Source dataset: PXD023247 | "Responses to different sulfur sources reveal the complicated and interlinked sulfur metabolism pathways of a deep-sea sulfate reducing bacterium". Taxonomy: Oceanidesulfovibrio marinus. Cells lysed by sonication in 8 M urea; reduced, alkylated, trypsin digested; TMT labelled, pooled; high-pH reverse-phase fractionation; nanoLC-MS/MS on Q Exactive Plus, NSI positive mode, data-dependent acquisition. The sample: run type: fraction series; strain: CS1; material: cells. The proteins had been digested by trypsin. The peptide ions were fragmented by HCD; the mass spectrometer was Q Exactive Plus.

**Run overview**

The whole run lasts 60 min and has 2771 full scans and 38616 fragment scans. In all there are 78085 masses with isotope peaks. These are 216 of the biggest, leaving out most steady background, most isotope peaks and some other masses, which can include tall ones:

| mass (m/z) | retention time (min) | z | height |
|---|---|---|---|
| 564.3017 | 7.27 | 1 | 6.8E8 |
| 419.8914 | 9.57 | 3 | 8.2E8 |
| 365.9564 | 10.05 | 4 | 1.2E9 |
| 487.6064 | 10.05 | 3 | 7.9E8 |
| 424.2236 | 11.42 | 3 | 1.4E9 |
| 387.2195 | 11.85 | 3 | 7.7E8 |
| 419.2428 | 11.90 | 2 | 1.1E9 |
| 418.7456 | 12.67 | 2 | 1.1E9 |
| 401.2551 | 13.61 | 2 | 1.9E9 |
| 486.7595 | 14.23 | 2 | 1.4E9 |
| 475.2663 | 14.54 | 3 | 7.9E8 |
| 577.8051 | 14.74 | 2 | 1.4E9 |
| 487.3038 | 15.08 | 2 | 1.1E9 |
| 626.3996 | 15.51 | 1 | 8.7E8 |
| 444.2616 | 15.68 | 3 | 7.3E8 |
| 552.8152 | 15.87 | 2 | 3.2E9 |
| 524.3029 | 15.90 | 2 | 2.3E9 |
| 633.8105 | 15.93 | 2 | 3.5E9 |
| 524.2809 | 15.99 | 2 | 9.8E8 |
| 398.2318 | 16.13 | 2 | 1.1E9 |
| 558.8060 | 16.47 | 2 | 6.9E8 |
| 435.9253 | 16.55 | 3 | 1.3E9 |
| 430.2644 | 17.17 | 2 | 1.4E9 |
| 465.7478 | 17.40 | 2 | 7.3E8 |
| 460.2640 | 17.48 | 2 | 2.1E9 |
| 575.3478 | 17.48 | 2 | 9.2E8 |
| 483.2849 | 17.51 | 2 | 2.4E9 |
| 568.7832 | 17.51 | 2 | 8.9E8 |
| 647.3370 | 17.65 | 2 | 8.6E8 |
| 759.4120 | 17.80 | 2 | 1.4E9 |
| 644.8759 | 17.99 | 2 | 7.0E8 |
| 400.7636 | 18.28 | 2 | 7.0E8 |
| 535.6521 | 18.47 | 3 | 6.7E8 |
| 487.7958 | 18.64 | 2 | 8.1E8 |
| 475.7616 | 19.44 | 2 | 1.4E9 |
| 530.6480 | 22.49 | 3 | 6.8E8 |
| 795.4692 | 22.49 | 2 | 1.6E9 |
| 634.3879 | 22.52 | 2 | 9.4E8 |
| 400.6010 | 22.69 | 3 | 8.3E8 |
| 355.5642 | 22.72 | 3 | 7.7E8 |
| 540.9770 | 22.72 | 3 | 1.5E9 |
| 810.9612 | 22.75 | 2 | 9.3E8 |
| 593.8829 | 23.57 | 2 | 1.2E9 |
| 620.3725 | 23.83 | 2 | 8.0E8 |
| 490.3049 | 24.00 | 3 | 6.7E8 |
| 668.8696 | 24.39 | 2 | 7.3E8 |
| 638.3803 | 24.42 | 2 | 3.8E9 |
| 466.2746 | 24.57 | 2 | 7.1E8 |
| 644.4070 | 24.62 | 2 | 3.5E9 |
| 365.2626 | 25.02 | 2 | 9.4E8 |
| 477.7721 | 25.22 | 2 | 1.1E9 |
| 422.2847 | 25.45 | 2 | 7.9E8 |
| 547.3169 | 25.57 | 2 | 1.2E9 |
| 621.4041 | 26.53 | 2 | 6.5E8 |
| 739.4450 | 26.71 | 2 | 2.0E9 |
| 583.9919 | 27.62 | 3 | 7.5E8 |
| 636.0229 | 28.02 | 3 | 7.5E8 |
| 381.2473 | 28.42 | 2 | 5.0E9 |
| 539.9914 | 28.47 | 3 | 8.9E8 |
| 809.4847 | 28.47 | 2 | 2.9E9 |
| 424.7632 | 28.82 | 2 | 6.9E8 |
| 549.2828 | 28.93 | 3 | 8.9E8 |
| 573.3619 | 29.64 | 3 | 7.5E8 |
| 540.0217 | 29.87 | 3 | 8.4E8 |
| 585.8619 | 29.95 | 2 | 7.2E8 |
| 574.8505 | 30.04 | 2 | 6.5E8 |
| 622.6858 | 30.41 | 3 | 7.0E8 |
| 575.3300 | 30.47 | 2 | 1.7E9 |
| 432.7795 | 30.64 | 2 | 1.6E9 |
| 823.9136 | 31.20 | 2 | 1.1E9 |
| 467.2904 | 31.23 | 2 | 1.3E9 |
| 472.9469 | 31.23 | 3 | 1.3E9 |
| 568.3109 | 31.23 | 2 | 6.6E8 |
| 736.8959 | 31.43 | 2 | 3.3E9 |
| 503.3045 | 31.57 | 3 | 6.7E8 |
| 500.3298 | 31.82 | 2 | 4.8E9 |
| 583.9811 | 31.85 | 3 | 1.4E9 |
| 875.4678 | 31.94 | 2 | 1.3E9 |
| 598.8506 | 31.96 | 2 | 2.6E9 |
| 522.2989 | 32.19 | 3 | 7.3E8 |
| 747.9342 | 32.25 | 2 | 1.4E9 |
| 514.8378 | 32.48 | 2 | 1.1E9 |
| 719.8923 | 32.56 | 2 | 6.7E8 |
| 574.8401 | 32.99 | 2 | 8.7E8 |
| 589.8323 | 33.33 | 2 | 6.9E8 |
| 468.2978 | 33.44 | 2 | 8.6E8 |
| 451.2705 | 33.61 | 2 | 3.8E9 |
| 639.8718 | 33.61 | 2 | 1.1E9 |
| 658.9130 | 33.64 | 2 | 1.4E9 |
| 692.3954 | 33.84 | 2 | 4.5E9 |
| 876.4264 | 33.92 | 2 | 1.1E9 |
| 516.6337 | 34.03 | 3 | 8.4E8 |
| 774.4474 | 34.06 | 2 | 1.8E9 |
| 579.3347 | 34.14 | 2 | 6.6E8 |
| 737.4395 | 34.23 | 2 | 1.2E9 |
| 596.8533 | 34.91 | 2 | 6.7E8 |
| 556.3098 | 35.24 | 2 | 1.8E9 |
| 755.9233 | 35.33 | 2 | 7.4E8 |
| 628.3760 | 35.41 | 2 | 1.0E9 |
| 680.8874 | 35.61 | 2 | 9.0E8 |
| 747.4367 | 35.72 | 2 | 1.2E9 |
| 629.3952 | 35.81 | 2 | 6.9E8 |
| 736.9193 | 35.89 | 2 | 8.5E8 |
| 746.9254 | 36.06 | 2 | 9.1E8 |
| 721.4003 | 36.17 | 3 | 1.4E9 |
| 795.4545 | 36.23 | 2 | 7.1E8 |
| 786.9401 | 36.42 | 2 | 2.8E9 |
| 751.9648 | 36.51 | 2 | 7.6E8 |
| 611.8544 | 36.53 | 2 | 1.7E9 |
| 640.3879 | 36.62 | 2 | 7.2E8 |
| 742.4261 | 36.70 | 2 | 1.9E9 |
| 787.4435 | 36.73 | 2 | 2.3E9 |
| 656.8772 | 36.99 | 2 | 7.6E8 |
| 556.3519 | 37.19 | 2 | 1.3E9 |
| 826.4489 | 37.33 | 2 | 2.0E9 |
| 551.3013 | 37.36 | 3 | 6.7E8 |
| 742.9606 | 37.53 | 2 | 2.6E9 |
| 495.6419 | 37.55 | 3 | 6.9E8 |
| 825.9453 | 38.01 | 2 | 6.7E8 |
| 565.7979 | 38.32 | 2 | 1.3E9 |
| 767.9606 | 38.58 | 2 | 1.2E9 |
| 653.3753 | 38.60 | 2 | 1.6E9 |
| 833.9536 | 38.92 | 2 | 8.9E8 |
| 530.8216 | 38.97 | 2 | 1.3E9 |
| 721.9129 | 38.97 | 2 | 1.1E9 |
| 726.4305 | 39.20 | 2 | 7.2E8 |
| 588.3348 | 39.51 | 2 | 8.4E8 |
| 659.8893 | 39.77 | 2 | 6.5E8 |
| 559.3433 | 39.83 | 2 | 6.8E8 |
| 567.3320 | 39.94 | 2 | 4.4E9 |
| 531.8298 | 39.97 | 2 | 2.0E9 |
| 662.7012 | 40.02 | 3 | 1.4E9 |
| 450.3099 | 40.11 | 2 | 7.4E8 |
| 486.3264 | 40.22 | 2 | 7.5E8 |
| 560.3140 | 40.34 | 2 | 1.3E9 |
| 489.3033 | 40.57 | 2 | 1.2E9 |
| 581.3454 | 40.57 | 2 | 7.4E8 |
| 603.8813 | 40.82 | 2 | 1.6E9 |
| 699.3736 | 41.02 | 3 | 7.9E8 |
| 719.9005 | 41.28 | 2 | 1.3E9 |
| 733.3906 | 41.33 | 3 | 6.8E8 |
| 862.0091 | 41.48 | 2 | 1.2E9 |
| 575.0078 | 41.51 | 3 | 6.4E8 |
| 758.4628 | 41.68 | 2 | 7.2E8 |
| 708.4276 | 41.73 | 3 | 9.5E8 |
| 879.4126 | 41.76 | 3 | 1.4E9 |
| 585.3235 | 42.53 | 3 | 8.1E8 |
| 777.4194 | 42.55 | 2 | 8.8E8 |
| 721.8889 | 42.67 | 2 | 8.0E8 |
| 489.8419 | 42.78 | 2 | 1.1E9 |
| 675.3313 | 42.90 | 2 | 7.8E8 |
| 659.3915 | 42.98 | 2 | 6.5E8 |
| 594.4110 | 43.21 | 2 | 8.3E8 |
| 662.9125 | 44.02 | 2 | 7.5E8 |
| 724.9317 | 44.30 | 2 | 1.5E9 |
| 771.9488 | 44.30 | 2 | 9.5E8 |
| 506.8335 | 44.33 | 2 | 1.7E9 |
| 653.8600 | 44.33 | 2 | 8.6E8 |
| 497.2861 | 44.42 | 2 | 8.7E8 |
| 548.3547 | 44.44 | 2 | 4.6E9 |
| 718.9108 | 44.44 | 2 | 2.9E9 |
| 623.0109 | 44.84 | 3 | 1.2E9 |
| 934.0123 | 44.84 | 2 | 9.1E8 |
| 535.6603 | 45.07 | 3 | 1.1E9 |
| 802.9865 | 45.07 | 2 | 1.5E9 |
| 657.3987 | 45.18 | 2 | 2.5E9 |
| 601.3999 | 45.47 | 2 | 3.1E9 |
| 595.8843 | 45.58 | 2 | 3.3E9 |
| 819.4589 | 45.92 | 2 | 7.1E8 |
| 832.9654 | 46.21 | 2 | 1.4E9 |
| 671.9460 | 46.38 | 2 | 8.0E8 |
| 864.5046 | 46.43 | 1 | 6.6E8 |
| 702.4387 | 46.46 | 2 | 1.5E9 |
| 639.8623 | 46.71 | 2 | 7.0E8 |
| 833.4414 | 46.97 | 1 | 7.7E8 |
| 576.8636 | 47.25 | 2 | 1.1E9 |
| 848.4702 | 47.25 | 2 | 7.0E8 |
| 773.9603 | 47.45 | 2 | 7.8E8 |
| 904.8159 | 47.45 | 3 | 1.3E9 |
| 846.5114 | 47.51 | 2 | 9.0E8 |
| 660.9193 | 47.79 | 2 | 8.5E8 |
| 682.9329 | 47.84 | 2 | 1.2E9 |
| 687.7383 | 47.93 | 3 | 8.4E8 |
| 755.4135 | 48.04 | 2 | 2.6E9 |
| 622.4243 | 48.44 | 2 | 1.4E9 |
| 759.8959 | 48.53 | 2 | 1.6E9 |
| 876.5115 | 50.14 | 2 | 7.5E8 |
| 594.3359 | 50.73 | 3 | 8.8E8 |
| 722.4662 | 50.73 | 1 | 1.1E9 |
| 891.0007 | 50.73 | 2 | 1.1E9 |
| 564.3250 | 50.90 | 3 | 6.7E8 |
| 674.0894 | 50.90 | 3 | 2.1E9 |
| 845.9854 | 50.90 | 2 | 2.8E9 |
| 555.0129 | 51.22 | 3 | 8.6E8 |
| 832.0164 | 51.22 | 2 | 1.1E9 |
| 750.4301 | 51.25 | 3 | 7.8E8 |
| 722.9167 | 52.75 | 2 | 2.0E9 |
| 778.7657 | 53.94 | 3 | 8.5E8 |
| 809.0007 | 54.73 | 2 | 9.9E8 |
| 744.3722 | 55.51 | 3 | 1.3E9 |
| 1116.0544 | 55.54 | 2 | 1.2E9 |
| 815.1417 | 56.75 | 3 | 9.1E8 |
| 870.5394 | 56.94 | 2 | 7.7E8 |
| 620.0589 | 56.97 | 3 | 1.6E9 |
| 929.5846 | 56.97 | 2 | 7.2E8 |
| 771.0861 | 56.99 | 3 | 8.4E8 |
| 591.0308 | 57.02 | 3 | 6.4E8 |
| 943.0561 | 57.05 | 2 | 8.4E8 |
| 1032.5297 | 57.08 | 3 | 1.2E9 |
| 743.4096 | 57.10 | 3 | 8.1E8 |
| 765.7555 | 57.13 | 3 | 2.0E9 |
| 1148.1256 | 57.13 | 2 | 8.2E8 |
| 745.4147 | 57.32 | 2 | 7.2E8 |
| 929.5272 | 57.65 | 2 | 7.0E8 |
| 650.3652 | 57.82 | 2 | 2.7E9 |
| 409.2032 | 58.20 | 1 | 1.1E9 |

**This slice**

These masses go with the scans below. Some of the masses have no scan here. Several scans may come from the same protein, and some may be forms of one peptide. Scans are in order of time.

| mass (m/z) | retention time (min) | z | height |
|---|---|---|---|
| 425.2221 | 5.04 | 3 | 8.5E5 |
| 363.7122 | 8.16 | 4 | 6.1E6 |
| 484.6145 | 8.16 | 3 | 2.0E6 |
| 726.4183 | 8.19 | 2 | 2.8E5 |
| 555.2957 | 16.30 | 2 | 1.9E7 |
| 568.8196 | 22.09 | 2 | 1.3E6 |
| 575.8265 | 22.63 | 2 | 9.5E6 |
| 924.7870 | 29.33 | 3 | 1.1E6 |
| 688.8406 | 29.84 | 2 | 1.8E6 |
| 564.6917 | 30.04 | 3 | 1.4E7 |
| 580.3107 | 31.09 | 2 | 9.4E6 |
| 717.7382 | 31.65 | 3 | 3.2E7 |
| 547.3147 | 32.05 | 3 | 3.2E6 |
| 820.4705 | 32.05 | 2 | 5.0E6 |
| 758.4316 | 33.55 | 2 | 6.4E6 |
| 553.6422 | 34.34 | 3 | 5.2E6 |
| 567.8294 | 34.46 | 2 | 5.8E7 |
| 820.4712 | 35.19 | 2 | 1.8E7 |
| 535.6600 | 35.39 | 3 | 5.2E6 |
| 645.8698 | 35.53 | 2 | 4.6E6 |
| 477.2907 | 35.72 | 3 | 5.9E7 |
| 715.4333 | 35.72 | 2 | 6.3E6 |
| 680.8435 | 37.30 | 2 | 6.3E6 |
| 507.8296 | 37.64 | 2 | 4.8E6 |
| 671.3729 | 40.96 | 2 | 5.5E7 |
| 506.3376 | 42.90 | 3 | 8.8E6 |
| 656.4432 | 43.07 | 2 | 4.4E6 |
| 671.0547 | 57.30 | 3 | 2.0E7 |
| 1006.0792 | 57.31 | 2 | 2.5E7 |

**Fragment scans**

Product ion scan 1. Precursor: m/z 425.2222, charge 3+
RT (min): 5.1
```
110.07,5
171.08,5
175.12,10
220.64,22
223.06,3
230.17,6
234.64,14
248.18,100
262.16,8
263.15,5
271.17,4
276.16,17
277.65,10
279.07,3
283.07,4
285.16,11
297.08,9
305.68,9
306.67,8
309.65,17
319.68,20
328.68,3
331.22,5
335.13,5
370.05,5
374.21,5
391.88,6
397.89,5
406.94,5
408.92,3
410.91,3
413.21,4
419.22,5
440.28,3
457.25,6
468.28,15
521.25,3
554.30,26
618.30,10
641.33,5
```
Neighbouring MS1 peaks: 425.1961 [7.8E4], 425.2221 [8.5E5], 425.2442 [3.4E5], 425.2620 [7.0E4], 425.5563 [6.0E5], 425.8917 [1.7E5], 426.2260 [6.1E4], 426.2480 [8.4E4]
Assignments: 175.12 = y1 +R; 374.21 = y3 +QA; 521.25 = y4 +M(ox); 618.30 = y5 +P; 309.65 = y5++; 331.22 = b1 +(tmt)-T; 468.28 = b2 +H; 234.64 = b2++; 285.16 = b3++ +T; 328.68 = b4++ +S; 457.25 = y4-CH4SO; 554.30 = y5-CH4SO; 277.65 = y5-CH4SO++; 641.33 = y6-CH4SO; 276.16 = b3-H2O++; 319.68 = b4-H2O++; 440.28 = a2; 419.22 = precursor-H2O+++; 110.07 = Imm-H; 230.17 = intact tag
Proposed sequence: (tmt)-THTSPM(ox)QAR
Confidence in the match: 0.99
From: Phenylalanine--tRNA ligase alpha subunit (pheS, A0ABX6NIE3)

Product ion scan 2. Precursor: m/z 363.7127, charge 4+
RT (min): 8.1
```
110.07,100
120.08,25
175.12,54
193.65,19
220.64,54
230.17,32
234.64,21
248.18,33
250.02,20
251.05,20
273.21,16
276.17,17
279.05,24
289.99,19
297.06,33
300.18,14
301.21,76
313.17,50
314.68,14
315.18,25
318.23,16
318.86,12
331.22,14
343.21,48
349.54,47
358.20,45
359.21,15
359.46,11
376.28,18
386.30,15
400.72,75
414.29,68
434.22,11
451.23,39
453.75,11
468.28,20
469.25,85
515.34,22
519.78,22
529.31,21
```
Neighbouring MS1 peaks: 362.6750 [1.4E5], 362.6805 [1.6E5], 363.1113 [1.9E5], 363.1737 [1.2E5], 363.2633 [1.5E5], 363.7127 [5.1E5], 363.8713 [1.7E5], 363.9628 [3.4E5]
Assignments: 175.12 = y1 +R; 276.17 = y2 +T; 529.31 = y5 +PGV; 343.21 = y6++ +R; 400.72 = y7++ +D; 469.25 = y8++ +H; 313.17 = y8+++; 519.78 = y9++ +T; 301.21 = b1 +(tmt)-A; 414.29 = b2 +I; 515.34 = b3 +T; 453.75 = b6-NH3++; 273.21 = a1; 386.30 = a2; 359.21 = precursor-H2O++++; 359.46 = precursor-NH3++++; 110.07 = Imm-H; 230.17 = intact tag
Proposed sequence: (tmt)-AITHDRPGVTR
Confidence in the match: 0.99
From: GTPase Der (der, A0ABX6NJX6)

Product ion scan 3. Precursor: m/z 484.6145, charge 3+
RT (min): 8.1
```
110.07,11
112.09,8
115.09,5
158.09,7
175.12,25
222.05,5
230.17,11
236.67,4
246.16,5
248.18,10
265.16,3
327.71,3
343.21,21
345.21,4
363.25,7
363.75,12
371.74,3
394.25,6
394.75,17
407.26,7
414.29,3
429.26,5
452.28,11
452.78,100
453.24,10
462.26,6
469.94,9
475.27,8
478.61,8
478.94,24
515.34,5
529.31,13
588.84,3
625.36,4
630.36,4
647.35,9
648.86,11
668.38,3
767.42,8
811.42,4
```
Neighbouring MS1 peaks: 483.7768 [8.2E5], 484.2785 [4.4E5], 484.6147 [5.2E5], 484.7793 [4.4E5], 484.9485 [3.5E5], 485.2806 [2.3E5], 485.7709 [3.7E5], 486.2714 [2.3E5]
The same neutral mass as scan 2, at another charge and at about the same time. Shared peaks include scan 2's b2, b3, y1, y5 and y6++.
Assignments: 175.12 = y1 +R; 529.31 = y5; 265.16 = y5++; 343.21 = y6++ +R; 414.29 = b2 +(tmt)-AI; 515.34 = b3 +T; 767.42 = b5 +HD; 462.26 = b6++ +R; 588.84 = b9++ +PGV; 158.09 = y1-NH3; 668.38 = y6-NH3; 630.36 = b10-H2O++; 478.61 = precursor-H2O+++; 478.94 = precursor-NH3+++; 110.07 = Imm-H; 112.09 = Imm-R-NH3; 230.17 = intact tag
Proposed sequence: (tmt)-AITHDRPGVTR
Confidence in the match: 0.99
From: GTPase Der (der, A0ABX6NJX6)

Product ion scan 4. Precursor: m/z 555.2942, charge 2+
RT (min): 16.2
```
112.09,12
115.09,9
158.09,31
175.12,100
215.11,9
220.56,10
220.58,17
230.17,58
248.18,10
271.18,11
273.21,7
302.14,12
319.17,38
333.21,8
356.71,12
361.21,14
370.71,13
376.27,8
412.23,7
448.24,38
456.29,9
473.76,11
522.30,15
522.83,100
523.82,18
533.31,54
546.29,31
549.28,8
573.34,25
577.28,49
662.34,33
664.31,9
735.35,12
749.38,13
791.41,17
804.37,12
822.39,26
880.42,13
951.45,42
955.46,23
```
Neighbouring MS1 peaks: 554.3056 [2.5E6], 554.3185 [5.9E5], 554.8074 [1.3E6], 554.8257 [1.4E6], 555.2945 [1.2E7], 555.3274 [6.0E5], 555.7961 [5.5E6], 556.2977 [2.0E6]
Assignments: 175.12 = y1 +R; 662.34 = y6; 448.24 = b2 +(tmt)-AM(ox); 664.31 = b4 +SE; 735.35 = b5 +A; 158.09 = y1-NH3; 273.21 = a1; 546.29 = precursor-H2O++; 112.09 = Imm-R-NH3; 230.17 = intact tag
Proposed sequence: (tmt)-AM(ox)SEALSR
Confidence in the match: 0.60
Other possibilities: (tmt)-AM(ox)SEASLR (0.35)
From: GTPase Der (der, A0ABX6NJX6), if the peptide is right

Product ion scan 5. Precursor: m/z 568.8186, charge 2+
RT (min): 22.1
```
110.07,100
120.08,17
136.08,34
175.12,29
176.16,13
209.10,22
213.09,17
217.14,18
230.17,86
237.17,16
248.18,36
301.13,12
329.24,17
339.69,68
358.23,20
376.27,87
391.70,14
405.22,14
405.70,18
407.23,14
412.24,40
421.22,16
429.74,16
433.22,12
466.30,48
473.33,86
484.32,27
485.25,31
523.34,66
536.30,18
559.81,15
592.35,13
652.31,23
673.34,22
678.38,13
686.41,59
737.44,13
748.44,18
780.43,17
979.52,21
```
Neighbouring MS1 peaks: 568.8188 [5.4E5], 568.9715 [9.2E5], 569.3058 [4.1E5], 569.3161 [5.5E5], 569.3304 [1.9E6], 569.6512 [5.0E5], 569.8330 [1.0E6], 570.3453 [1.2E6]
Assignments: 376.27 = y1 +K(tmt); 523.34 = y2 +F; 686.41 = y3 +Y; 412.24 = y4++ +H; 433.22 = b4-H2O; 559.81 = precursor-H2O++; 485.25 = internal-LAHY; 110.07 = Imm-H; 120.08 = Imm-F; 136.08 = Imm-Y; 230.17 = intact tag
Proposed sequence: ELAHYFK(tmt)
Confidence in the match: 0.98
From: Putative sulfate exporter family transporter (DQK91_12760, A0A6P1ZIS2)

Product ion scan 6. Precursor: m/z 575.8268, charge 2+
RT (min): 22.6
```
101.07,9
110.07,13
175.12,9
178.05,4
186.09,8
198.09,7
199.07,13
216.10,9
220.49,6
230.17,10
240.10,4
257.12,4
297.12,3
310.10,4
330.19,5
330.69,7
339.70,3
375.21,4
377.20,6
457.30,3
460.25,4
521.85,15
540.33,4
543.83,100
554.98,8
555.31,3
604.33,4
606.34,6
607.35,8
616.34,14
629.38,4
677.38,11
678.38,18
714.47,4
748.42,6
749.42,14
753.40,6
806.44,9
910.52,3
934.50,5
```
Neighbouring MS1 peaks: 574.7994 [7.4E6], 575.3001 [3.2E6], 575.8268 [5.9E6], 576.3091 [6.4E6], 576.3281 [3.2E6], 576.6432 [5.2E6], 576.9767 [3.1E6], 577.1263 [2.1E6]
Assignments: 175.12 = y1 +R; 629.38 = b5; 540.33 = b4-H2O; 543.83 = precursor-CH4SO++; 230.17 = intact tag
Proposed sequence: (tmt)-GSLAAIM(ox)SR
Confidence in the match: 0.90
From: Phenylalanine--tRNA ligase alpha subunit (pheS, A0ABX6NIE3)
Probably co-isolated: (tmt)-AVGM(ox)LEQHGVGVER [z=3] - 457.30 = b3; 460.25 = y4; 604.33 = b4; 616.34 = y6; 753.40 = y7

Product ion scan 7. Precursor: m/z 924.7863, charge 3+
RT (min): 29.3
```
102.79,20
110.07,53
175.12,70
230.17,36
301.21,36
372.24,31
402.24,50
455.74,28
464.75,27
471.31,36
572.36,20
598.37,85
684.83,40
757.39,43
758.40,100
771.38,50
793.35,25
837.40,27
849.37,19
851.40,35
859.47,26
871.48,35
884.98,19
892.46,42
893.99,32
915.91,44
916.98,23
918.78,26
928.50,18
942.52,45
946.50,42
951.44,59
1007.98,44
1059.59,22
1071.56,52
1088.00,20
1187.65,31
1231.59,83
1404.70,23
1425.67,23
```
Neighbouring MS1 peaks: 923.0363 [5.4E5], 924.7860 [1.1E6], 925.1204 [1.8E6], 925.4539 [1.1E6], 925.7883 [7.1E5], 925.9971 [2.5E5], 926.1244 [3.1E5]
Assignments: 175.12 = y1 +R; 402.24 = y4 +GAV; 598.37 = y6 +PV; 758.40 = y7 +C(cam); 871.48 = y8 +I; 942.52 = y9 +A; 1071.56 = y10 +E; 1231.59 = y11 +C(cam); 684.83 = y12++ +H; 1425.67 = y13 +G; 793.35 = y14++ +C(cam); 301.21 = b1 +(tmt)-A; 372.24 = b2 +A; 471.31 = b3 +V; 572.36 = b4 +T; 859.47 = b7 +GET; 946.50 = b8 +S; 1059.59 = b9 +L; 1187.65 = b10 +Q; 1404.70 = b12 +C(cam)G; 771.38 = b13++ +H; 851.40 = b14++ +C(cam); 915.91 = b15++ +E; 951.44 = b16++ +A; 1007.98 = b17++ +I; 1088.00 = b18++ +C(cam); 928.50 = b8-H2O; 918.78 = precursor-H2O+++; 110.07 = Imm-H; 230.17 = intact tag
Proposed sequence: (tmt)-AAVTGETSLQC(cam)GHC(cam)EAIC(cam)PVGAVR
Confidence in the match: 0.99
From: 4Fe-4S dicluster domain-containing protein (E8L03_08970, A0ABX6NL04)

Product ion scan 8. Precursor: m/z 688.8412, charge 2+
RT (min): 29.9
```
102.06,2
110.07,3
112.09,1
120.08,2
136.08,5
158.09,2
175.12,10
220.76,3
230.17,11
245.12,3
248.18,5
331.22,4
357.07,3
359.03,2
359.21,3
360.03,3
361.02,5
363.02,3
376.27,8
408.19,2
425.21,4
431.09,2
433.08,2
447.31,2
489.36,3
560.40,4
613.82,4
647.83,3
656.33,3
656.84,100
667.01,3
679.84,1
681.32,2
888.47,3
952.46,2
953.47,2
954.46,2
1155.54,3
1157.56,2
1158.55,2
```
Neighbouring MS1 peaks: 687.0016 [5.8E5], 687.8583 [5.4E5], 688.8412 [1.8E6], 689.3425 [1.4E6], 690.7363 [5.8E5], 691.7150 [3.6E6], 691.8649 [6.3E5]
Assignments: 175.12 = y1 +R; 425.21 = y3 +YS; 359.21 = b1 +(tmt)-E; 952.46 = b6; 158.09 = y1-NH3; 245.12 = y2-NH3; 408.19 = y3-NH3; 888.47 = b6-CH4SO; 331.22 = a1; 656.84 = precursor-CH4SO++; 679.84 = precursor-H2O++; 102.06 = Imm-E; 112.09 = Imm-R-NH3; 120.08 = Imm-F; 136.08 = Imm-Y; 230.17 = intact tag
Proposed sequence: (tmt)-EM(ox)GLFEYSR
Confidence in the match: 0.90
From: Glycosyltransferase family 2 protein (E8L03_01165, A0ABX6NBR4)

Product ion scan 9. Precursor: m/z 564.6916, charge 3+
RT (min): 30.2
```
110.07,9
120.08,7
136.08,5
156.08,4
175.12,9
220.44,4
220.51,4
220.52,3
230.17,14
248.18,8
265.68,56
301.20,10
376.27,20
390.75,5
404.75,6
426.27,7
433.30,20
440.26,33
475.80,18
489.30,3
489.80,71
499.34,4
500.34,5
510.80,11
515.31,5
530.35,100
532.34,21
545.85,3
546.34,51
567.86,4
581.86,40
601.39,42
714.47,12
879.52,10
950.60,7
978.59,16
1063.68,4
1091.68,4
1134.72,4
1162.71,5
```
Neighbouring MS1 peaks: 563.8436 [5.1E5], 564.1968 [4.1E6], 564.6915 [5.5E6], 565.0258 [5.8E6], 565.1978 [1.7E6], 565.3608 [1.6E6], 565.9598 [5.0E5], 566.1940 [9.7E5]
Assignments: 376.27 = y1 +K(tmt); 433.30 = y2 +G; 530.35 = y3 +P; 265.68 = y3++; 601.39 = y4 +A; 301.20 = y4++; 714.47 = y5 +I; 515.31 = b2 +(tmt)-RE; 404.75 = b5++ +PPV; 879.52 = b6 +A; 440.26 = b6++; 978.59 = b7 +V; 489.80 = b7++; 1091.68 = b8 +I; 546.34 = b8++; 1162.71 = b9 +A; 581.86 = b9++; 950.60 = a7; 1063.68 = a8; 1134.72 = a9; 230.17 = intact tag
Proposed sequence: (tmt)-REPPVAVIAPGK(tmt)
Confidence in the match: 0.99
From: Phenylalanine--tRNA ligase alpha subunit (pheS, A0ABX6NIE3)

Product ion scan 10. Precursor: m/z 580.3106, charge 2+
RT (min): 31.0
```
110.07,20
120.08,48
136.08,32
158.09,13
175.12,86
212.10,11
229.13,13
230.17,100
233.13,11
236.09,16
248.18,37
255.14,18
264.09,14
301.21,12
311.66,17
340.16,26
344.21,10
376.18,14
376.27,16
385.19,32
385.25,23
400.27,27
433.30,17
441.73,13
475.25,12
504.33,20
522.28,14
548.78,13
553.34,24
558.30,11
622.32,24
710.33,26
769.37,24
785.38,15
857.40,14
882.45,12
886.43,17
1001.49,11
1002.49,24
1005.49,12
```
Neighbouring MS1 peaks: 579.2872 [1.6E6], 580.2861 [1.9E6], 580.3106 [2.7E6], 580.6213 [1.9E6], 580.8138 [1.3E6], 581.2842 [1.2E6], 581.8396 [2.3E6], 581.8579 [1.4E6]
Assignments: 175.12 = y1 +R; 344.21 = b1 +(tmt)-N; 475.25 = b2 +M; 622.32 = b3 +F; 785.38 = b4 +Y; 886.43 = b5 +T; 158.09 = y1-NH3; 120.08 = Imm-F; 136.08 = Imm-Y; 230.17 = intact tag
Proposed sequence: (tmt)-NMFYTVR
Confidence in the match: 0.99
From: Alpha-acetolactate decarboxylase (budA, A0ABX6NCM6)

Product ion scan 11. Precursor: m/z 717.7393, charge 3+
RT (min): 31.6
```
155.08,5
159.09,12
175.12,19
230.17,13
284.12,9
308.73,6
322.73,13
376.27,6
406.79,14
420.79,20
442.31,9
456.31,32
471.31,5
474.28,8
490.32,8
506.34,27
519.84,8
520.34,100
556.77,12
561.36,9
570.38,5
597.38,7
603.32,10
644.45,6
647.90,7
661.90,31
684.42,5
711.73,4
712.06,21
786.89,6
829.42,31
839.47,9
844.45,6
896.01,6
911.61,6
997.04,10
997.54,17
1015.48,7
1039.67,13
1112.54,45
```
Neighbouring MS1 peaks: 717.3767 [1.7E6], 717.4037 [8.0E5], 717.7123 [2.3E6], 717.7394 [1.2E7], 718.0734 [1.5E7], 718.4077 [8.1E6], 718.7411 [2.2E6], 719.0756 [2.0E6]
Assignments: 175.12 = y1 +R; 474.28 = y3 +LW; 603.32 = y4 +E; 829.42 = y6 +PE; 1015.48 = y8 +GE; 1112.54 = y9 +P; 556.77 = y9++; 644.45 = b2 +(tmt)-GK(tmt); 322.73 = b2++; 420.79 = b4++ +PV; 911.61 = b5 +A; 456.31 = b5++; 1039.67 = b6 +Q; 520.34 = b6++; 597.38 = b8++ +PG; 661.90 = b9++ +E; 839.47 = b12++ +PEE; 896.01 = b13++ +L; 711.73 = precursor-H2O+++; 712.06 = precursor-NH3+++; 155.08 = internal-PG; 284.12 = internal-PGE; 159.09 = Imm-W; 230.17 = intact tag
Proposed sequence: (tmt)-GK(tmt)PVAQPGEPEELWR
Confidence in the match: 0.99
From: GTPase Der (der, A0ABX6NJX6)

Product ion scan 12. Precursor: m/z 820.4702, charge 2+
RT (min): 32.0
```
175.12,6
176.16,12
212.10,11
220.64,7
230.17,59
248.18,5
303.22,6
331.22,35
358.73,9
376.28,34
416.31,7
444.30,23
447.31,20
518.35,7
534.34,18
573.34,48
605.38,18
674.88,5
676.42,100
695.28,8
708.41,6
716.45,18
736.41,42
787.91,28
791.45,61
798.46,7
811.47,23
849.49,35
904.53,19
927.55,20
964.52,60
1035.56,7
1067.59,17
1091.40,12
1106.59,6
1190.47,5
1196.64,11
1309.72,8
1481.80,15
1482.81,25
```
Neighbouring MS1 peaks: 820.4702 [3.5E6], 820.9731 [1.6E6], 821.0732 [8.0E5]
Assignments: 376.28 = y1 +K(tmt); 447.31 = y2 +A; 534.34 = y3 +S; 605.38 = y4 +A; 676.42 = y5 +A; 791.45 = y6 +N(deam); 904.53 = y7 +I; 1067.59 = y8 +Y; 1196.64 = y9 +E; 1309.72 = y10 +I; 331.22 = b1 +(tmt)-T; 444.30 = b2 +I; 573.34 = b3 +E; 736.41 = b4 +Y; 849.49 = b5 +I; 964.52 = b6 +N(deam); 1035.56 = b7 +A; 1106.59 = b8 +A; 303.22 = a1; 416.31 = a2; 708.41 = a4; 811.47 = precursor-H2O++; 230.17 = intact tag
Proposed sequence: (tmt)-TIEYIN(deam)AASAK(tmt)
Confidence in the match: 0.99
From: Putative sulfate exporter family transporter (DQK91_12760, A0A6P1ZIS2)

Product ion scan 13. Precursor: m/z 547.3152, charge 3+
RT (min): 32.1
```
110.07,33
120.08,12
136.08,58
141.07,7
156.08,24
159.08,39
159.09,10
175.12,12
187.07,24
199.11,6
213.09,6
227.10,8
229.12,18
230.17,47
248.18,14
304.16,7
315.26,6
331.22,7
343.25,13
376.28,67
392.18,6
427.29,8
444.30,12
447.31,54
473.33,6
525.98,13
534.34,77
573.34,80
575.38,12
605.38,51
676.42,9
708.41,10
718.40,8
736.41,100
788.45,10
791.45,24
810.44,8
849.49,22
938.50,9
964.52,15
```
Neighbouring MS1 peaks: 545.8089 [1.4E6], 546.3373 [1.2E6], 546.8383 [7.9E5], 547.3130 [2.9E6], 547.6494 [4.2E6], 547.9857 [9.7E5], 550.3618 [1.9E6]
Same neutral mass as scan 12, at another charge and at about the same time. Recurring here: that scan's b5, b6, y1, y2, y3, y4, y5 and y6.
Assignments: 376.28 = y1 +K(tmt); 447.31 = y2 +A; 534.34 = y3 +S; 605.38 = y4 +A; 676.42 = y5 +A; 791.45 = y6 +N(deam); 331.22 = b1 +(tmt)-T; 444.30 = b2 +I; 573.34 = b3 +E; 736.41 = b4 +Y; 849.49 = b5 +I; 964.52 = b6 +N(deam); 718.40 = b4-H2O; 708.41 = a4; 141.07 = internal-AS-H2O; 159.08 = internal-AS; 187.07 = internal-N(deam)A; 229.12 = internal-IN(deam); 392.18 = internal-YIN(deam); 136.08 = Imm-Y; 230.17 = intact tag
Proposed sequence: (tmt)-TIEYIN(deam)AASAK(tmt)
Confidence in the match: 0.99
From: Putative sulfate exporter family transporter (DQK91_12760, A0A6P1ZIS2)

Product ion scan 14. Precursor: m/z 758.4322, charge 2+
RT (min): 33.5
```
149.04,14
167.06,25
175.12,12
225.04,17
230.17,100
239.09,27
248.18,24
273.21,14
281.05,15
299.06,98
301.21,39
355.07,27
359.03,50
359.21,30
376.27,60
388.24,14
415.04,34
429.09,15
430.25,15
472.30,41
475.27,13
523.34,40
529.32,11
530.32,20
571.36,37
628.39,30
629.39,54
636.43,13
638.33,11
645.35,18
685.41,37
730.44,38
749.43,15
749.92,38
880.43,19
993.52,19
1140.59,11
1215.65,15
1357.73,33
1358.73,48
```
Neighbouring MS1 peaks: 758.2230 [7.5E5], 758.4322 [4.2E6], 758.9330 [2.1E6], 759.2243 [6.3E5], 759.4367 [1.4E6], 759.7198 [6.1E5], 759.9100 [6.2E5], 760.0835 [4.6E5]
Assignments: 376.27 = y1 +K(tmt); 523.34 = y2 +F; 636.43 = y3 +I; 1215.65 = y8; 301.21 = b1 +(tmt)-A; 388.24 = b2 +S; 475.27 = b3 +S; 638.33 = b4 +Y; 880.43 = b6 +NQ; 993.52 = b7 +I; 1140.59 = b8 +F; 273.21 = a1; 749.43 = precursor-H2O++; 749.92 = precursor-NH3++; 230.17 = intact tag
Proposed sequence: (tmt)-ASSYNQIFK(tmt)
Confidence in the match: 0.99
From: Putative sulfate exporter family transporter (DQK91_12760, A0A6P1ZIS2)

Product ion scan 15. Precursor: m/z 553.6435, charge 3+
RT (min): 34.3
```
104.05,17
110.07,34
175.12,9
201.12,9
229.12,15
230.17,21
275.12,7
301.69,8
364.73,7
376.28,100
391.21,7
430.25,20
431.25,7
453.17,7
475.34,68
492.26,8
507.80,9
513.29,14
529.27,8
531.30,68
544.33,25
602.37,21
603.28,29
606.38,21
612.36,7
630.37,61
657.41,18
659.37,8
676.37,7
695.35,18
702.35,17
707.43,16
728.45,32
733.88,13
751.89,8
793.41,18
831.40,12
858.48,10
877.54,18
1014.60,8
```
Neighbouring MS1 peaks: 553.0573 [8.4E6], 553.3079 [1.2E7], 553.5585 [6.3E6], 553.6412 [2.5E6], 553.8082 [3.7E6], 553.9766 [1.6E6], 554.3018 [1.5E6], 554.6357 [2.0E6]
Assignments: 175.12 = y1 +R; 603.28 = y5; 702.35 = y6 +V; 831.40 = y7 +E; 431.25 = b2 +(tmt)-SN; 544.33 = b3 +L; 657.41 = b4 +L; 728.45 = b5 +A; 230.17 = intact tag
Proposed sequence: (tmt)-SNLLAVEVGENQR at M+1
Confidence in the match: 0.99
From: Helix-turn-helix transcriptional regulator (DQK91_19790, A0A6P1ZAT6)

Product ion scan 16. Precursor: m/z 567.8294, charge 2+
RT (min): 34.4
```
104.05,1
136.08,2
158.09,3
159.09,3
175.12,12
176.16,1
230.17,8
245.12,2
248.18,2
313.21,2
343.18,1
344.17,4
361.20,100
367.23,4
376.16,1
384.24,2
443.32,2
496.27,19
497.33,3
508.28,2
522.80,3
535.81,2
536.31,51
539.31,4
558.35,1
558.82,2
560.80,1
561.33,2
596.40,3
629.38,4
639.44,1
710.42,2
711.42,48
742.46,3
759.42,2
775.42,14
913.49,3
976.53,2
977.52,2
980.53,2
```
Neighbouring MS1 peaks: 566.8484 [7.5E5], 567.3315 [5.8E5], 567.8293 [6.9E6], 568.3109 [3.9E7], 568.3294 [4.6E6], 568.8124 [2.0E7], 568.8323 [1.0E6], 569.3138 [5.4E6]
Assignments: 175.12 = y1 +R; 558.35 = b4; 629.38 = b5 +A; 742.46 = b6 +I; 158.09 = y1-NH3; 245.12 = y2-NH3; 376.16 = y3-NH3; 558.82 = precursor-H2O++; 104.05 = Imm-M; 230.17 = intact tag
Proposed sequence: (tmt)-GSLAAIMSR
Confidence in the match: 0.90
From: Phenylalanine--tRNA ligase alpha subunit (pheS, A0ABX6NIE3)

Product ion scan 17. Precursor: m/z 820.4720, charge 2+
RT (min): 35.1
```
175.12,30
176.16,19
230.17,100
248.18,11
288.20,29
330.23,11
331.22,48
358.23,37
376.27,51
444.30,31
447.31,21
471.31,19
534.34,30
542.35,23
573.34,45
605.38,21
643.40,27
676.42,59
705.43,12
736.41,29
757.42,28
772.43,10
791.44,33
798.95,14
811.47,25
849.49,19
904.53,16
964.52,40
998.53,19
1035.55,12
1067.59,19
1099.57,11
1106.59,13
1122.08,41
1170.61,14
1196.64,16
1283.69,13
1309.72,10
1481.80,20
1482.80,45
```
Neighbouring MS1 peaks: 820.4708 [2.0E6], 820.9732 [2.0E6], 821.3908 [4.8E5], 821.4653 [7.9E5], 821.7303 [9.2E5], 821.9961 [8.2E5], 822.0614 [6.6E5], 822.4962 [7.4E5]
The same precursor as scan 12, but 3 min later. Recurring here: that scan's y3, y4, y5, y6, y7, y8, y9 and y10.
Assignments: 376.27 = y1 +K(tmt); 447.31 = y2 +A; 534.34 = y3 +S; 605.38 = y4 +A; 676.42 = y5 +A; 791.44 = y6 +N(deam); 904.53 = y7 +I; 1067.59 = y8 +Y; 1196.64 = y9 +E; 1309.72 = y10 +I; 331.22 = b1 +(tmt)-T; 444.30 = b2 +I; 573.34 = b3 +E; 736.41 = b4 +Y; 849.49 = b5 +I; 964.52 = b6 +N(deam); 1035.55 = b7 +A; 1106.59 = b8 +A; 811.47 = precursor-H2O++; 230.17 = intact tag
Proposed sequence: (tmt)-TIEYIN(deam)AASAK(tmt)
Confidence in the match: 0.99
From: Putative sulfate exporter family transporter (DQK91_12760, A0A6P1ZIS2)

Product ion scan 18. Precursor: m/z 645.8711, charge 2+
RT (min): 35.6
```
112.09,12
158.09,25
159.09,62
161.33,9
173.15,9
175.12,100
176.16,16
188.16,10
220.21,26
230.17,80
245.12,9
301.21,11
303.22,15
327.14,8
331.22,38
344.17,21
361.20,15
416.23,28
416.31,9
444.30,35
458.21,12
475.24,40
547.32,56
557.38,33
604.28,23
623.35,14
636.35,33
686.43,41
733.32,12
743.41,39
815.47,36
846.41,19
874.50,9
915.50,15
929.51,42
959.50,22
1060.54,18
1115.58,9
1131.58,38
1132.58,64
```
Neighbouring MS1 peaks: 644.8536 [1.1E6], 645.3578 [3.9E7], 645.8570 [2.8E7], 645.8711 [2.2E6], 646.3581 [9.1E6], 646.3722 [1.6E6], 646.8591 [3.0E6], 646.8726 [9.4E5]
Assignments: 175.12 = y1 +R; 547.32 = y5; 874.50 = y8 +VLD; 301.21 = b1 +(tmt)-A; 416.23 = b2 +D; 743.41 = b5 +VLD; 915.50 = b7 +TA; 158.09 = y1-NH3; 245.12 = y2-NH3; 112.09 = Imm-R-NH3; 230.17 = intact tag
Proposed sequence: (tmt)-ADVLDTALSR at M+1
Confidence in the match: 0.99
From: Glycosyltransferase family 2 protein (E8L03_01165, A0ABX6NBR4)

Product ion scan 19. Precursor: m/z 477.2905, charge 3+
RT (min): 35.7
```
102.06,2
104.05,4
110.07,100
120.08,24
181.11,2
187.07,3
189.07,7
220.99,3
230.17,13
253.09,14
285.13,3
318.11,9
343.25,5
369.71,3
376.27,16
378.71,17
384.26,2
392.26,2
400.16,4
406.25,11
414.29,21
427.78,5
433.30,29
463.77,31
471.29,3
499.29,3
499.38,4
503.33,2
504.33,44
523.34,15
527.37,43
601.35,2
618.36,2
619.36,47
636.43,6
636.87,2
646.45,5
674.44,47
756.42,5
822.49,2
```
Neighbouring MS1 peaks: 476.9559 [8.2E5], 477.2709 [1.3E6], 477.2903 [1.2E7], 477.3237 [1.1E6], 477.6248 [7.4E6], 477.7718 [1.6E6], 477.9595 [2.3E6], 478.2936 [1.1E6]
Assignments: 376.27 = y1 +K(tmt); 433.30 = y2 +G; 504.33 = y3 +A; 619.36 = y4 +D; 756.42 = y5 +H; 378.71 = y5++; 343.25 = b1 +(tmt)-L; 414.29 = b2 +A; 527.37 = b3 +I; 674.44 = b4 +F; 406.25 = b5++ +H; 463.77 = b6++ +D; 499.29 = b7++ +A; 601.35 = y4-H2O; 369.71 = y5-H2O++; 499.38 = a3; 646.45 = a4; 471.29 = precursor-H2O+++; 187.07 = internal-DA; 253.09 = internal-HD; 285.13 = internal-FH; 400.16 = internal-FHD; 110.07 = Imm-H; 120.08 = Imm-F; 230.17 = intact tag
Proposed sequence: (tmt)-LAIFHDAGK(tmt)
Confidence in the match: 0.99
From: Uncharacterized protein (E8L03_16585, A0ABX6NJP9)

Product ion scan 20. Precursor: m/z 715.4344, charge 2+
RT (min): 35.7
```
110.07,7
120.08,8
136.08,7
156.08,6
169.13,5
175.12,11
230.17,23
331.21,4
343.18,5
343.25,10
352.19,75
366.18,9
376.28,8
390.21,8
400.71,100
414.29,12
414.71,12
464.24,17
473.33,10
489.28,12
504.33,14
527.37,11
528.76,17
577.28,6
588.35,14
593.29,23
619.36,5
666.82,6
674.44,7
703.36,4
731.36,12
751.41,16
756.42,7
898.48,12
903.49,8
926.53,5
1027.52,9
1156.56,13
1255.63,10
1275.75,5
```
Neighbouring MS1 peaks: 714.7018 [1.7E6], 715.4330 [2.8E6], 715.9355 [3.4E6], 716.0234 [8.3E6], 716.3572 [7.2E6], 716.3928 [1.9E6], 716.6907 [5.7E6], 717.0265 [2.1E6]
The same neutral mass as scan 19, in a different charge state and at about the same time. Recurring here: that scan's b1, b2, b3, b4, y1, y3, y4 and y5.
Assignments: 376.28 = y1 +K(tmt); 504.33 = y3 +AG; 619.36 = y4 +D; 756.42 = y5 +H; 903.49 = y6 +F; 343.25 = b1 +(tmt)-L; 414.29 = b2 +A; 527.37 = b3 +I; 674.44 = b4 +F; 926.53 = b6 +HD; 110.07 = Imm-H; 120.08 = Imm-F; 230.17 = intact tag
Proposed sequence: (tmt)-LAIFHDAGK(tmt)
Confidence in the match: 0.99
From: Uncharacterized protein (E8L03_16585, A0ABX6NJP9)

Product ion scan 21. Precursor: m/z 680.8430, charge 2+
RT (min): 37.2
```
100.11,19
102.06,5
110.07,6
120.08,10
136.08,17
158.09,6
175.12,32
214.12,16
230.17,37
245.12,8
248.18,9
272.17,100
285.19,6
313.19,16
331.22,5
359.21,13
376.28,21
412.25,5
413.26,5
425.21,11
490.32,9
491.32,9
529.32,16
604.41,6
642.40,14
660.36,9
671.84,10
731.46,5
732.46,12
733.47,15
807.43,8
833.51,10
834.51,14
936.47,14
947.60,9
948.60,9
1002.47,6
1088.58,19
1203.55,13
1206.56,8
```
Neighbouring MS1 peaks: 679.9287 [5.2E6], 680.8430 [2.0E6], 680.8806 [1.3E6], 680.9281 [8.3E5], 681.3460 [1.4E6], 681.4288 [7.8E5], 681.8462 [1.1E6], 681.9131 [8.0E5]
Against scan 8, this peptide measures about 16.00 Da lighter. The peaks in common include that scan's b1, y1 and y3. Moved by the same mass: that scan's b6 to 936.47.
Assignments: 175.12 = y1 +R; 425.21 = y3 +YS; 1002.47 = y8; 359.21 = b1 +(tmt)-E; 660.36 = b4 +MGL; 807.43 = b5 +F; 936.47 = b6 +E; 158.09 = y1-NH3; 245.12 = y2-NH3; 331.22 = a1; 671.84 = precursor-H2O++; 102.06 = Imm-E; 120.08 = Imm-F; 136.08 = Imm-Y; 230.17 = intact tag
Proposed sequence: (tmt)-EMGLFEYSR
Confidence in the match: 0.99
From: Glycosyltransferase family 2 protein (E8L03_01165, A0ABX6NBR4)

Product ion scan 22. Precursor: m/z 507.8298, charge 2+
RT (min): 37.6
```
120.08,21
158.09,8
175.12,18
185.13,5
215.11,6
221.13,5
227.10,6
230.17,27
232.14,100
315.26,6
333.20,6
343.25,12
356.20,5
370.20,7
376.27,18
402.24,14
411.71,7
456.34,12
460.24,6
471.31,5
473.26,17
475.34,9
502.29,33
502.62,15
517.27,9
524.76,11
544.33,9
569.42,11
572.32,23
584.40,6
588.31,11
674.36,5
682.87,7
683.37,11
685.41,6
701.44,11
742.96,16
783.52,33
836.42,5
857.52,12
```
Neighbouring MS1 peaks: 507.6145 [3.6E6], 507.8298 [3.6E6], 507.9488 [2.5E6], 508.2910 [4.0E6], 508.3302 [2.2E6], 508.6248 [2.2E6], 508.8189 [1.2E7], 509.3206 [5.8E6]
Assignments: 175.12 = y1 +R; 232.14 = y2 +G; 343.25 = b1 +(tmt)-L; 456.34 = b2 +L; 569.42 = b3 +I; 783.52 = b5 +VD; 158.09 = y1-NH3; 215.11 = y2-NH3; 315.26 = a1; 230.17 = intact tag
Proposed sequence: (tmt)-LLIVDGR
Confidence in the match: 0.95
From: Uncharacterized protein (DQK91_10340, A0A6P1ZIM4)

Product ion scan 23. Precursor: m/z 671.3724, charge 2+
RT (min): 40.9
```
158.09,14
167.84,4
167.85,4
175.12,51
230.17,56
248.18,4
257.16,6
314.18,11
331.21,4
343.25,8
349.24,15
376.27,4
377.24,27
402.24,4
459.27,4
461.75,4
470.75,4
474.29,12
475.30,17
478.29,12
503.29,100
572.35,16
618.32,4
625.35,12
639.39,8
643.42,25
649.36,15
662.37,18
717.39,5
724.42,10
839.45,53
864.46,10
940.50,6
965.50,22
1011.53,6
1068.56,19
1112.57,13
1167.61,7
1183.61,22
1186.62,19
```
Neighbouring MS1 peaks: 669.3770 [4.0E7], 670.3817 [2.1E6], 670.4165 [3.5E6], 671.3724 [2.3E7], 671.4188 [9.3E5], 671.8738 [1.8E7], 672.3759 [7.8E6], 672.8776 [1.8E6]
Assignments: 175.12 = y1 +R; 331.21 = y3 +GV; 402.24 = y4 +A; 503.29 = y5 +T; 618.32 = y6 +D; 717.39 = y7 +V; 864.46 = y8 +F; 965.50 = y9 +T; 377.24 = b1 +(tmt)-F; 478.29 = b2 +T; 625.35 = b3 +F; 724.42 = b4 +V; 839.45 = b5 +D; 940.50 = b6 +T; 1011.53 = b7 +A; 1068.56 = b8 +G; 1167.61 = b9 +V; 158.09 = y1-NH3; 257.16 = y2-NH3; 314.18 = y3-NH3; 349.24 = a1; 662.37 = precursor-H2O++; 230.17 = intact tag
Proposed sequence: (tmt)-FTFVDTAGVR
Confidence in the match: 0.99
From: GTPase Der (der, A0ABX6NJX6)

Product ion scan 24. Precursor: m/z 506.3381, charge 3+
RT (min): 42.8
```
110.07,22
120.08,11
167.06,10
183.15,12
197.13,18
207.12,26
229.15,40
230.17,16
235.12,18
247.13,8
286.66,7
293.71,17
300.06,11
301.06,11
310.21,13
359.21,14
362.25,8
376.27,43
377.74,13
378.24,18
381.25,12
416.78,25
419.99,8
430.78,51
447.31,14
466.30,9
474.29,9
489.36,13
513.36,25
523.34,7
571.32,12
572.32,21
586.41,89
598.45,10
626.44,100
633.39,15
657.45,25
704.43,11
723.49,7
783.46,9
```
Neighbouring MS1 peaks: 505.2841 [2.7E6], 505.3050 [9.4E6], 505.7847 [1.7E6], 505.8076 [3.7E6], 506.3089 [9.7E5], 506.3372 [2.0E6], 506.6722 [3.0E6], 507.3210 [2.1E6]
Assignments: 376.27 = y1 +K(tmt); 489.36 = y2 +L; 586.41 = y3 +P; 293.71 = y3++; 657.45 = y4 +A; 513.36 = b3 +(tmt)-LLG; 626.44 = b4 +L; 723.49 = b5 +P; 430.78 = b6++ +H; 466.30 = b7++ +A; 598.45 = a4; 207.12 = internal-PH-CO; 235.12 = internal-PH; 381.25 = internal-LGLP; 110.07 = Imm-H; 230.17 = intact tag
Proposed sequence: (tmt)-LLGLPHAPLK(tmt)
Confidence in the match: 0.99
From: GTPase Der (der, A0ABX6NJX6)

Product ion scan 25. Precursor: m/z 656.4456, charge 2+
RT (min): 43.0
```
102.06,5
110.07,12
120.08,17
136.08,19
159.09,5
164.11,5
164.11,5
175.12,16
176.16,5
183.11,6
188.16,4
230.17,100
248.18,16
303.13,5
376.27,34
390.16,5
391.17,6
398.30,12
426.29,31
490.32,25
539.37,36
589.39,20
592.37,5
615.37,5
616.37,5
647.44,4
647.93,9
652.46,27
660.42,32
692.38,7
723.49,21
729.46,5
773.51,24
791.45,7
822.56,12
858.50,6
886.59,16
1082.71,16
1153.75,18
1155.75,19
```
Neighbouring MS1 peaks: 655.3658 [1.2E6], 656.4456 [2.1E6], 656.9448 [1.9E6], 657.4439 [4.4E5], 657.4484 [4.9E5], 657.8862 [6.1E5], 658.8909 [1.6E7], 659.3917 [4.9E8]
Assignments: 376.27 = y1 +K(tmt); 490.32 = y2 +N; 589.39 = y3 +V; 660.42 = y4 +A; 773.51 = y5 +L; 886.59 = y6 +L; 426.29 = b2 +(tmt)-PV; 539.37 = b3 +L; 652.46 = b4 +L; 723.49 = b5 +A; 822.56 = b6 +V; 398.30 = a2; 647.44 = precursor-H2O++; 647.93 = precursor-NH3++; 230.17 = intact tag
Proposed sequence: (tmt)-PVLLAVNK(tmt)
Confidence in the match: 0.99
From: GTPase Der (der, A0ABX6NJX6)

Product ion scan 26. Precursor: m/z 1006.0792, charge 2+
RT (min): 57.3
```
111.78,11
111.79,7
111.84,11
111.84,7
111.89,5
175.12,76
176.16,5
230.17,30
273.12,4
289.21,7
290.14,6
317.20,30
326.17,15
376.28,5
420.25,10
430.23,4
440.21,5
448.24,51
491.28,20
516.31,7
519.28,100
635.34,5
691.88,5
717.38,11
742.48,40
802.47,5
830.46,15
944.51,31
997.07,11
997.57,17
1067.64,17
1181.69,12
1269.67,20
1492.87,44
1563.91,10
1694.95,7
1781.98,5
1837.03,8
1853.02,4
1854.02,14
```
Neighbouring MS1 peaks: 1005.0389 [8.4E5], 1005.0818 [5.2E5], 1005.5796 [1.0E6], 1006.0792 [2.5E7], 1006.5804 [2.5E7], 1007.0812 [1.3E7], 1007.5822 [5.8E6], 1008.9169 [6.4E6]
Assignments: 175.12 = y1 +R; 290.14 = y2 +D; 516.31 = y4 +LL; 742.48 = y6 +II; 1067.64 = y9 +PLD; 1181.69 = y10 +N; 1492.87 = y13 +PTL; 1563.91 = y14 +A; 1694.95 = y15 +M; 317.20 = b1 +(tmt)-S; 448.24 = b2 +M; 519.28 = b3 +A; 717.38 = b5 +PT; 830.46 = b6 +L; 944.51 = b7 +N; 1269.67 = b10 +PLD; 1837.03 = b15; 273.12 = y2-NH3; 430.23 = b2-H2O; 289.21 = a1; 420.25 = a2; 491.28 = a3; 802.47 = a6; 997.07 = precursor-H2O++; 326.17 = internal-PLD; 440.21 = internal-NPLD; 230.17 = intact tag; 997.57 = precursor-H2O++ isotope
Proposed sequence: (tmt)-SMAPTLNPLDIILLDR
Confidence in the match: 0.99
From: Helix-turn-helix transcriptional regulator (DQK91_19790, A0A6P1ZAT6)

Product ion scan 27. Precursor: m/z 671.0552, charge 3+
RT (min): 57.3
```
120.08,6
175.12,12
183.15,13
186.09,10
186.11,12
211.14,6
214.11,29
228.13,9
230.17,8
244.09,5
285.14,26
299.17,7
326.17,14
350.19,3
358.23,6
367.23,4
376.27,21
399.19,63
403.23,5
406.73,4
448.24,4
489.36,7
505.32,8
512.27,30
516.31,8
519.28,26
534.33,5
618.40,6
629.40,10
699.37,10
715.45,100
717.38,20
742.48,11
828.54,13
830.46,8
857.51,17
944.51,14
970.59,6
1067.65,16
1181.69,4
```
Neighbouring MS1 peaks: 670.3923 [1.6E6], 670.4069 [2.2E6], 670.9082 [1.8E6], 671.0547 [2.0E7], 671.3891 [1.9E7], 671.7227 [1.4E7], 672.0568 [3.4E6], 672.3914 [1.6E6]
The same neutral mass as scan 26, in a different charge state and at about the same time. The peaks in common include that scan's b5, b6, b7, y1, y4, y6, y9 and y10.
Assignments: 175.12 = y1 +R; 403.23 = y3 +LD; 516.31 = y4 +L; 629.40 = y5 +I; 742.48 = y6 +I; 857.51 = y7 +D; 970.59 = y8 +L; 1067.65 = y9 +P; 534.33 = y9++; 1181.69 = y10 +N; 448.24 = b2 +(tmt)-SM; 519.28 = b3 +A; 717.38 = b5 +PT; 830.46 = b6 +L; 944.51 = b7 +N; 699.37 = b5-H2O; 326.17 = internal-PLD; 230.17 = intact tag
Proposed sequence: (tmt)-SMAPTLNPLDIILLDR
Confidence in the match: 0.99
From: Helix-turn-helix transcriptional regulator (DQK91_19790, A0A6P1ZAT6)

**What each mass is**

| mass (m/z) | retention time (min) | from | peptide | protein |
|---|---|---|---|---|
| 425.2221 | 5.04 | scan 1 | (tmt)-THTSPM(ox)QAR | pheS |
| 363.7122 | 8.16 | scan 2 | (tmt)-AITHDRPGVTR | der |
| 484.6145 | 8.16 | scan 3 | (tmt)-AITHDRPGVTR | der |
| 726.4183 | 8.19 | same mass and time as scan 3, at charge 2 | (tmt)-AITHDRPGVTR | der |
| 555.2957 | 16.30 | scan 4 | (tmt)-AM(ox)SEALSR (uncertain) | der, if the peptide is right |
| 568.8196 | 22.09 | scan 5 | ELAHYFK(tmt) | Putative sulfate exporter family transporter (A0A6P1ZIS2) |
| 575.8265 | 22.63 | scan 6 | (tmt)-GSLAAIM(ox)SR | pheS |
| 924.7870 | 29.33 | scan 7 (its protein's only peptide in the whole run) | (tmt)-AAVTGETSLQC(cam)GHC(cam)EAIC(cam)PVGAVR | 4Fe-4S dicluster domain-containing protein (A0ABX6NL04) (rests on one peptide) |
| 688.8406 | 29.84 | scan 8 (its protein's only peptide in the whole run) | (tmt)-EM(ox)GLFEYSR | Glycosyltransferase family 2 protein (A0ABX6NBR4) (rests on one peptide) |
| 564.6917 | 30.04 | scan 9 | (tmt)-REPPVAVIAPGK(tmt) | pheS |
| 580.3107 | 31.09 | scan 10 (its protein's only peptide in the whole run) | (tmt)-NMFYTVR | budA (rests on one peptide) |
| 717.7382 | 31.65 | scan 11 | (tmt)-GK(tmt)PVAQPGEPEELWR | der |
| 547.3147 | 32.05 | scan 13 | (tmt)-TIEYIN(deam)AASAK(tmt) | Putative sulfate exporter family transporter (A0A6P1ZIS2) |
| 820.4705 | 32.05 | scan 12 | (tmt)-TIEYIN(deam)AASAK(tmt) | Putative sulfate exporter family transporter (A0A6P1ZIS2) |
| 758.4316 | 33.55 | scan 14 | (tmt)-ASSYNQIFK(tmt) | Putative sulfate exporter family transporter (A0A6P1ZIS2) |
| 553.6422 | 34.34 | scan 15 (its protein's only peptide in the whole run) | (tmt)-SNLLAVEVGENQR at M+1 | Helix-turn-helix transcriptional regulator (A0A6P1ZAT6) (rests on one peptide) |
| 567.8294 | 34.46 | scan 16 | (tmt)-GSLAAIMSR | pheS |
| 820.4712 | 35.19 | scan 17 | (tmt)-TIEYIN(deam)AASAK(tmt) | Putative sulfate exporter family transporter (A0A6P1ZIS2) |
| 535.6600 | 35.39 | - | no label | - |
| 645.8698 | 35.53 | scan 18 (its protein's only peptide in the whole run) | (tmt)-ADVLDTALSR at M+1 | Glycosyltransferase family 2 protein (A0ABX6NBR4) (rests on one peptide) |
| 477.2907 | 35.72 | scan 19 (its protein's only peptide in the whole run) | (tmt)-LAIFHDAGK(tmt) | Uncharacterized protein (A0ABX6NJP9) (rests on one peptide) |
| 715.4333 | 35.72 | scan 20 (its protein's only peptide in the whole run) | (tmt)-LAIFHDAGK(tmt) | Uncharacterized protein (A0ABX6NJP9) (rests on one peptide) |
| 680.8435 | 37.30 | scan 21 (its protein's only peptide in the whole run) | (tmt)-EMGLFEYSR | Glycosyltransferase family 2 protein (A0ABX6NBR4) (rests on one peptide) |
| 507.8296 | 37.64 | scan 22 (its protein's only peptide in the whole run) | (tmt)-LLIVDGR | Uncharacterized protein (A0A6P1ZIM4) (rests on one peptide) |
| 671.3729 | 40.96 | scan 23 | (tmt)-FTFVDTAGVR | der |
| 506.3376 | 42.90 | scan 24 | (tmt)-LLGLPHAPLK(tmt) | der |
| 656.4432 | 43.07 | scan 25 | (tmt)-PVLLAVNK(tmt) | der |
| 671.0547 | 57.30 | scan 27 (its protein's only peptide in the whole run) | (tmt)-SMAPTLNPLDIILLDR | Helix-turn-helix transcriptional regulator (A0A6P1ZAT6) (rests on one peptide) |
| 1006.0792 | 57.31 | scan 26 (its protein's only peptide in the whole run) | (tmt)-SMAPTLNPLDIILLDR | Helix-turn-helix transcriptional regulator (A0A6P1ZAT6) (rests on one peptide) |

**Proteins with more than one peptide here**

- Scans 1, 6, 9 and 16: 3 peptides of Phenylalanine--tRNA ligase alpha subunit (pheS, A0ABX6NIE3). These scans cover residues 42-50, 172-180 and 185-196 of its 348 residues.
- Scans 2, 3, 11, 23, 24 and 25: 5 peptides of GTPase Der (der, A0ABX6NJX6). These scans cover residues 30-40, 130-137, 253-277 and 461-470 of its 481 residues. Scan 4 may belong here too.
- Scans 5, 12, 13, 14 and 17: 3 peptides of Putative sulfate exporter family transporter (DQK91_12760, A0A6P1ZIS2). These scans cover residues 51-61, 168-176 and 512-518 of its 556 residues.
- Scans 8, 18 and 21: 2 peptides of Glycosyltransferase family 2 protein (E8L03_01165, A0ABX6NBR4). These scans cover residues 269-278 and 425-433 of its 555 residues.
- Scans 15, 26 and 27: 2 peptides of Helix-turn-helix transcriptional regulator (DQK91_19790, A0A6P1ZAT6). These scans cover residues 133-161 of its 245 residues.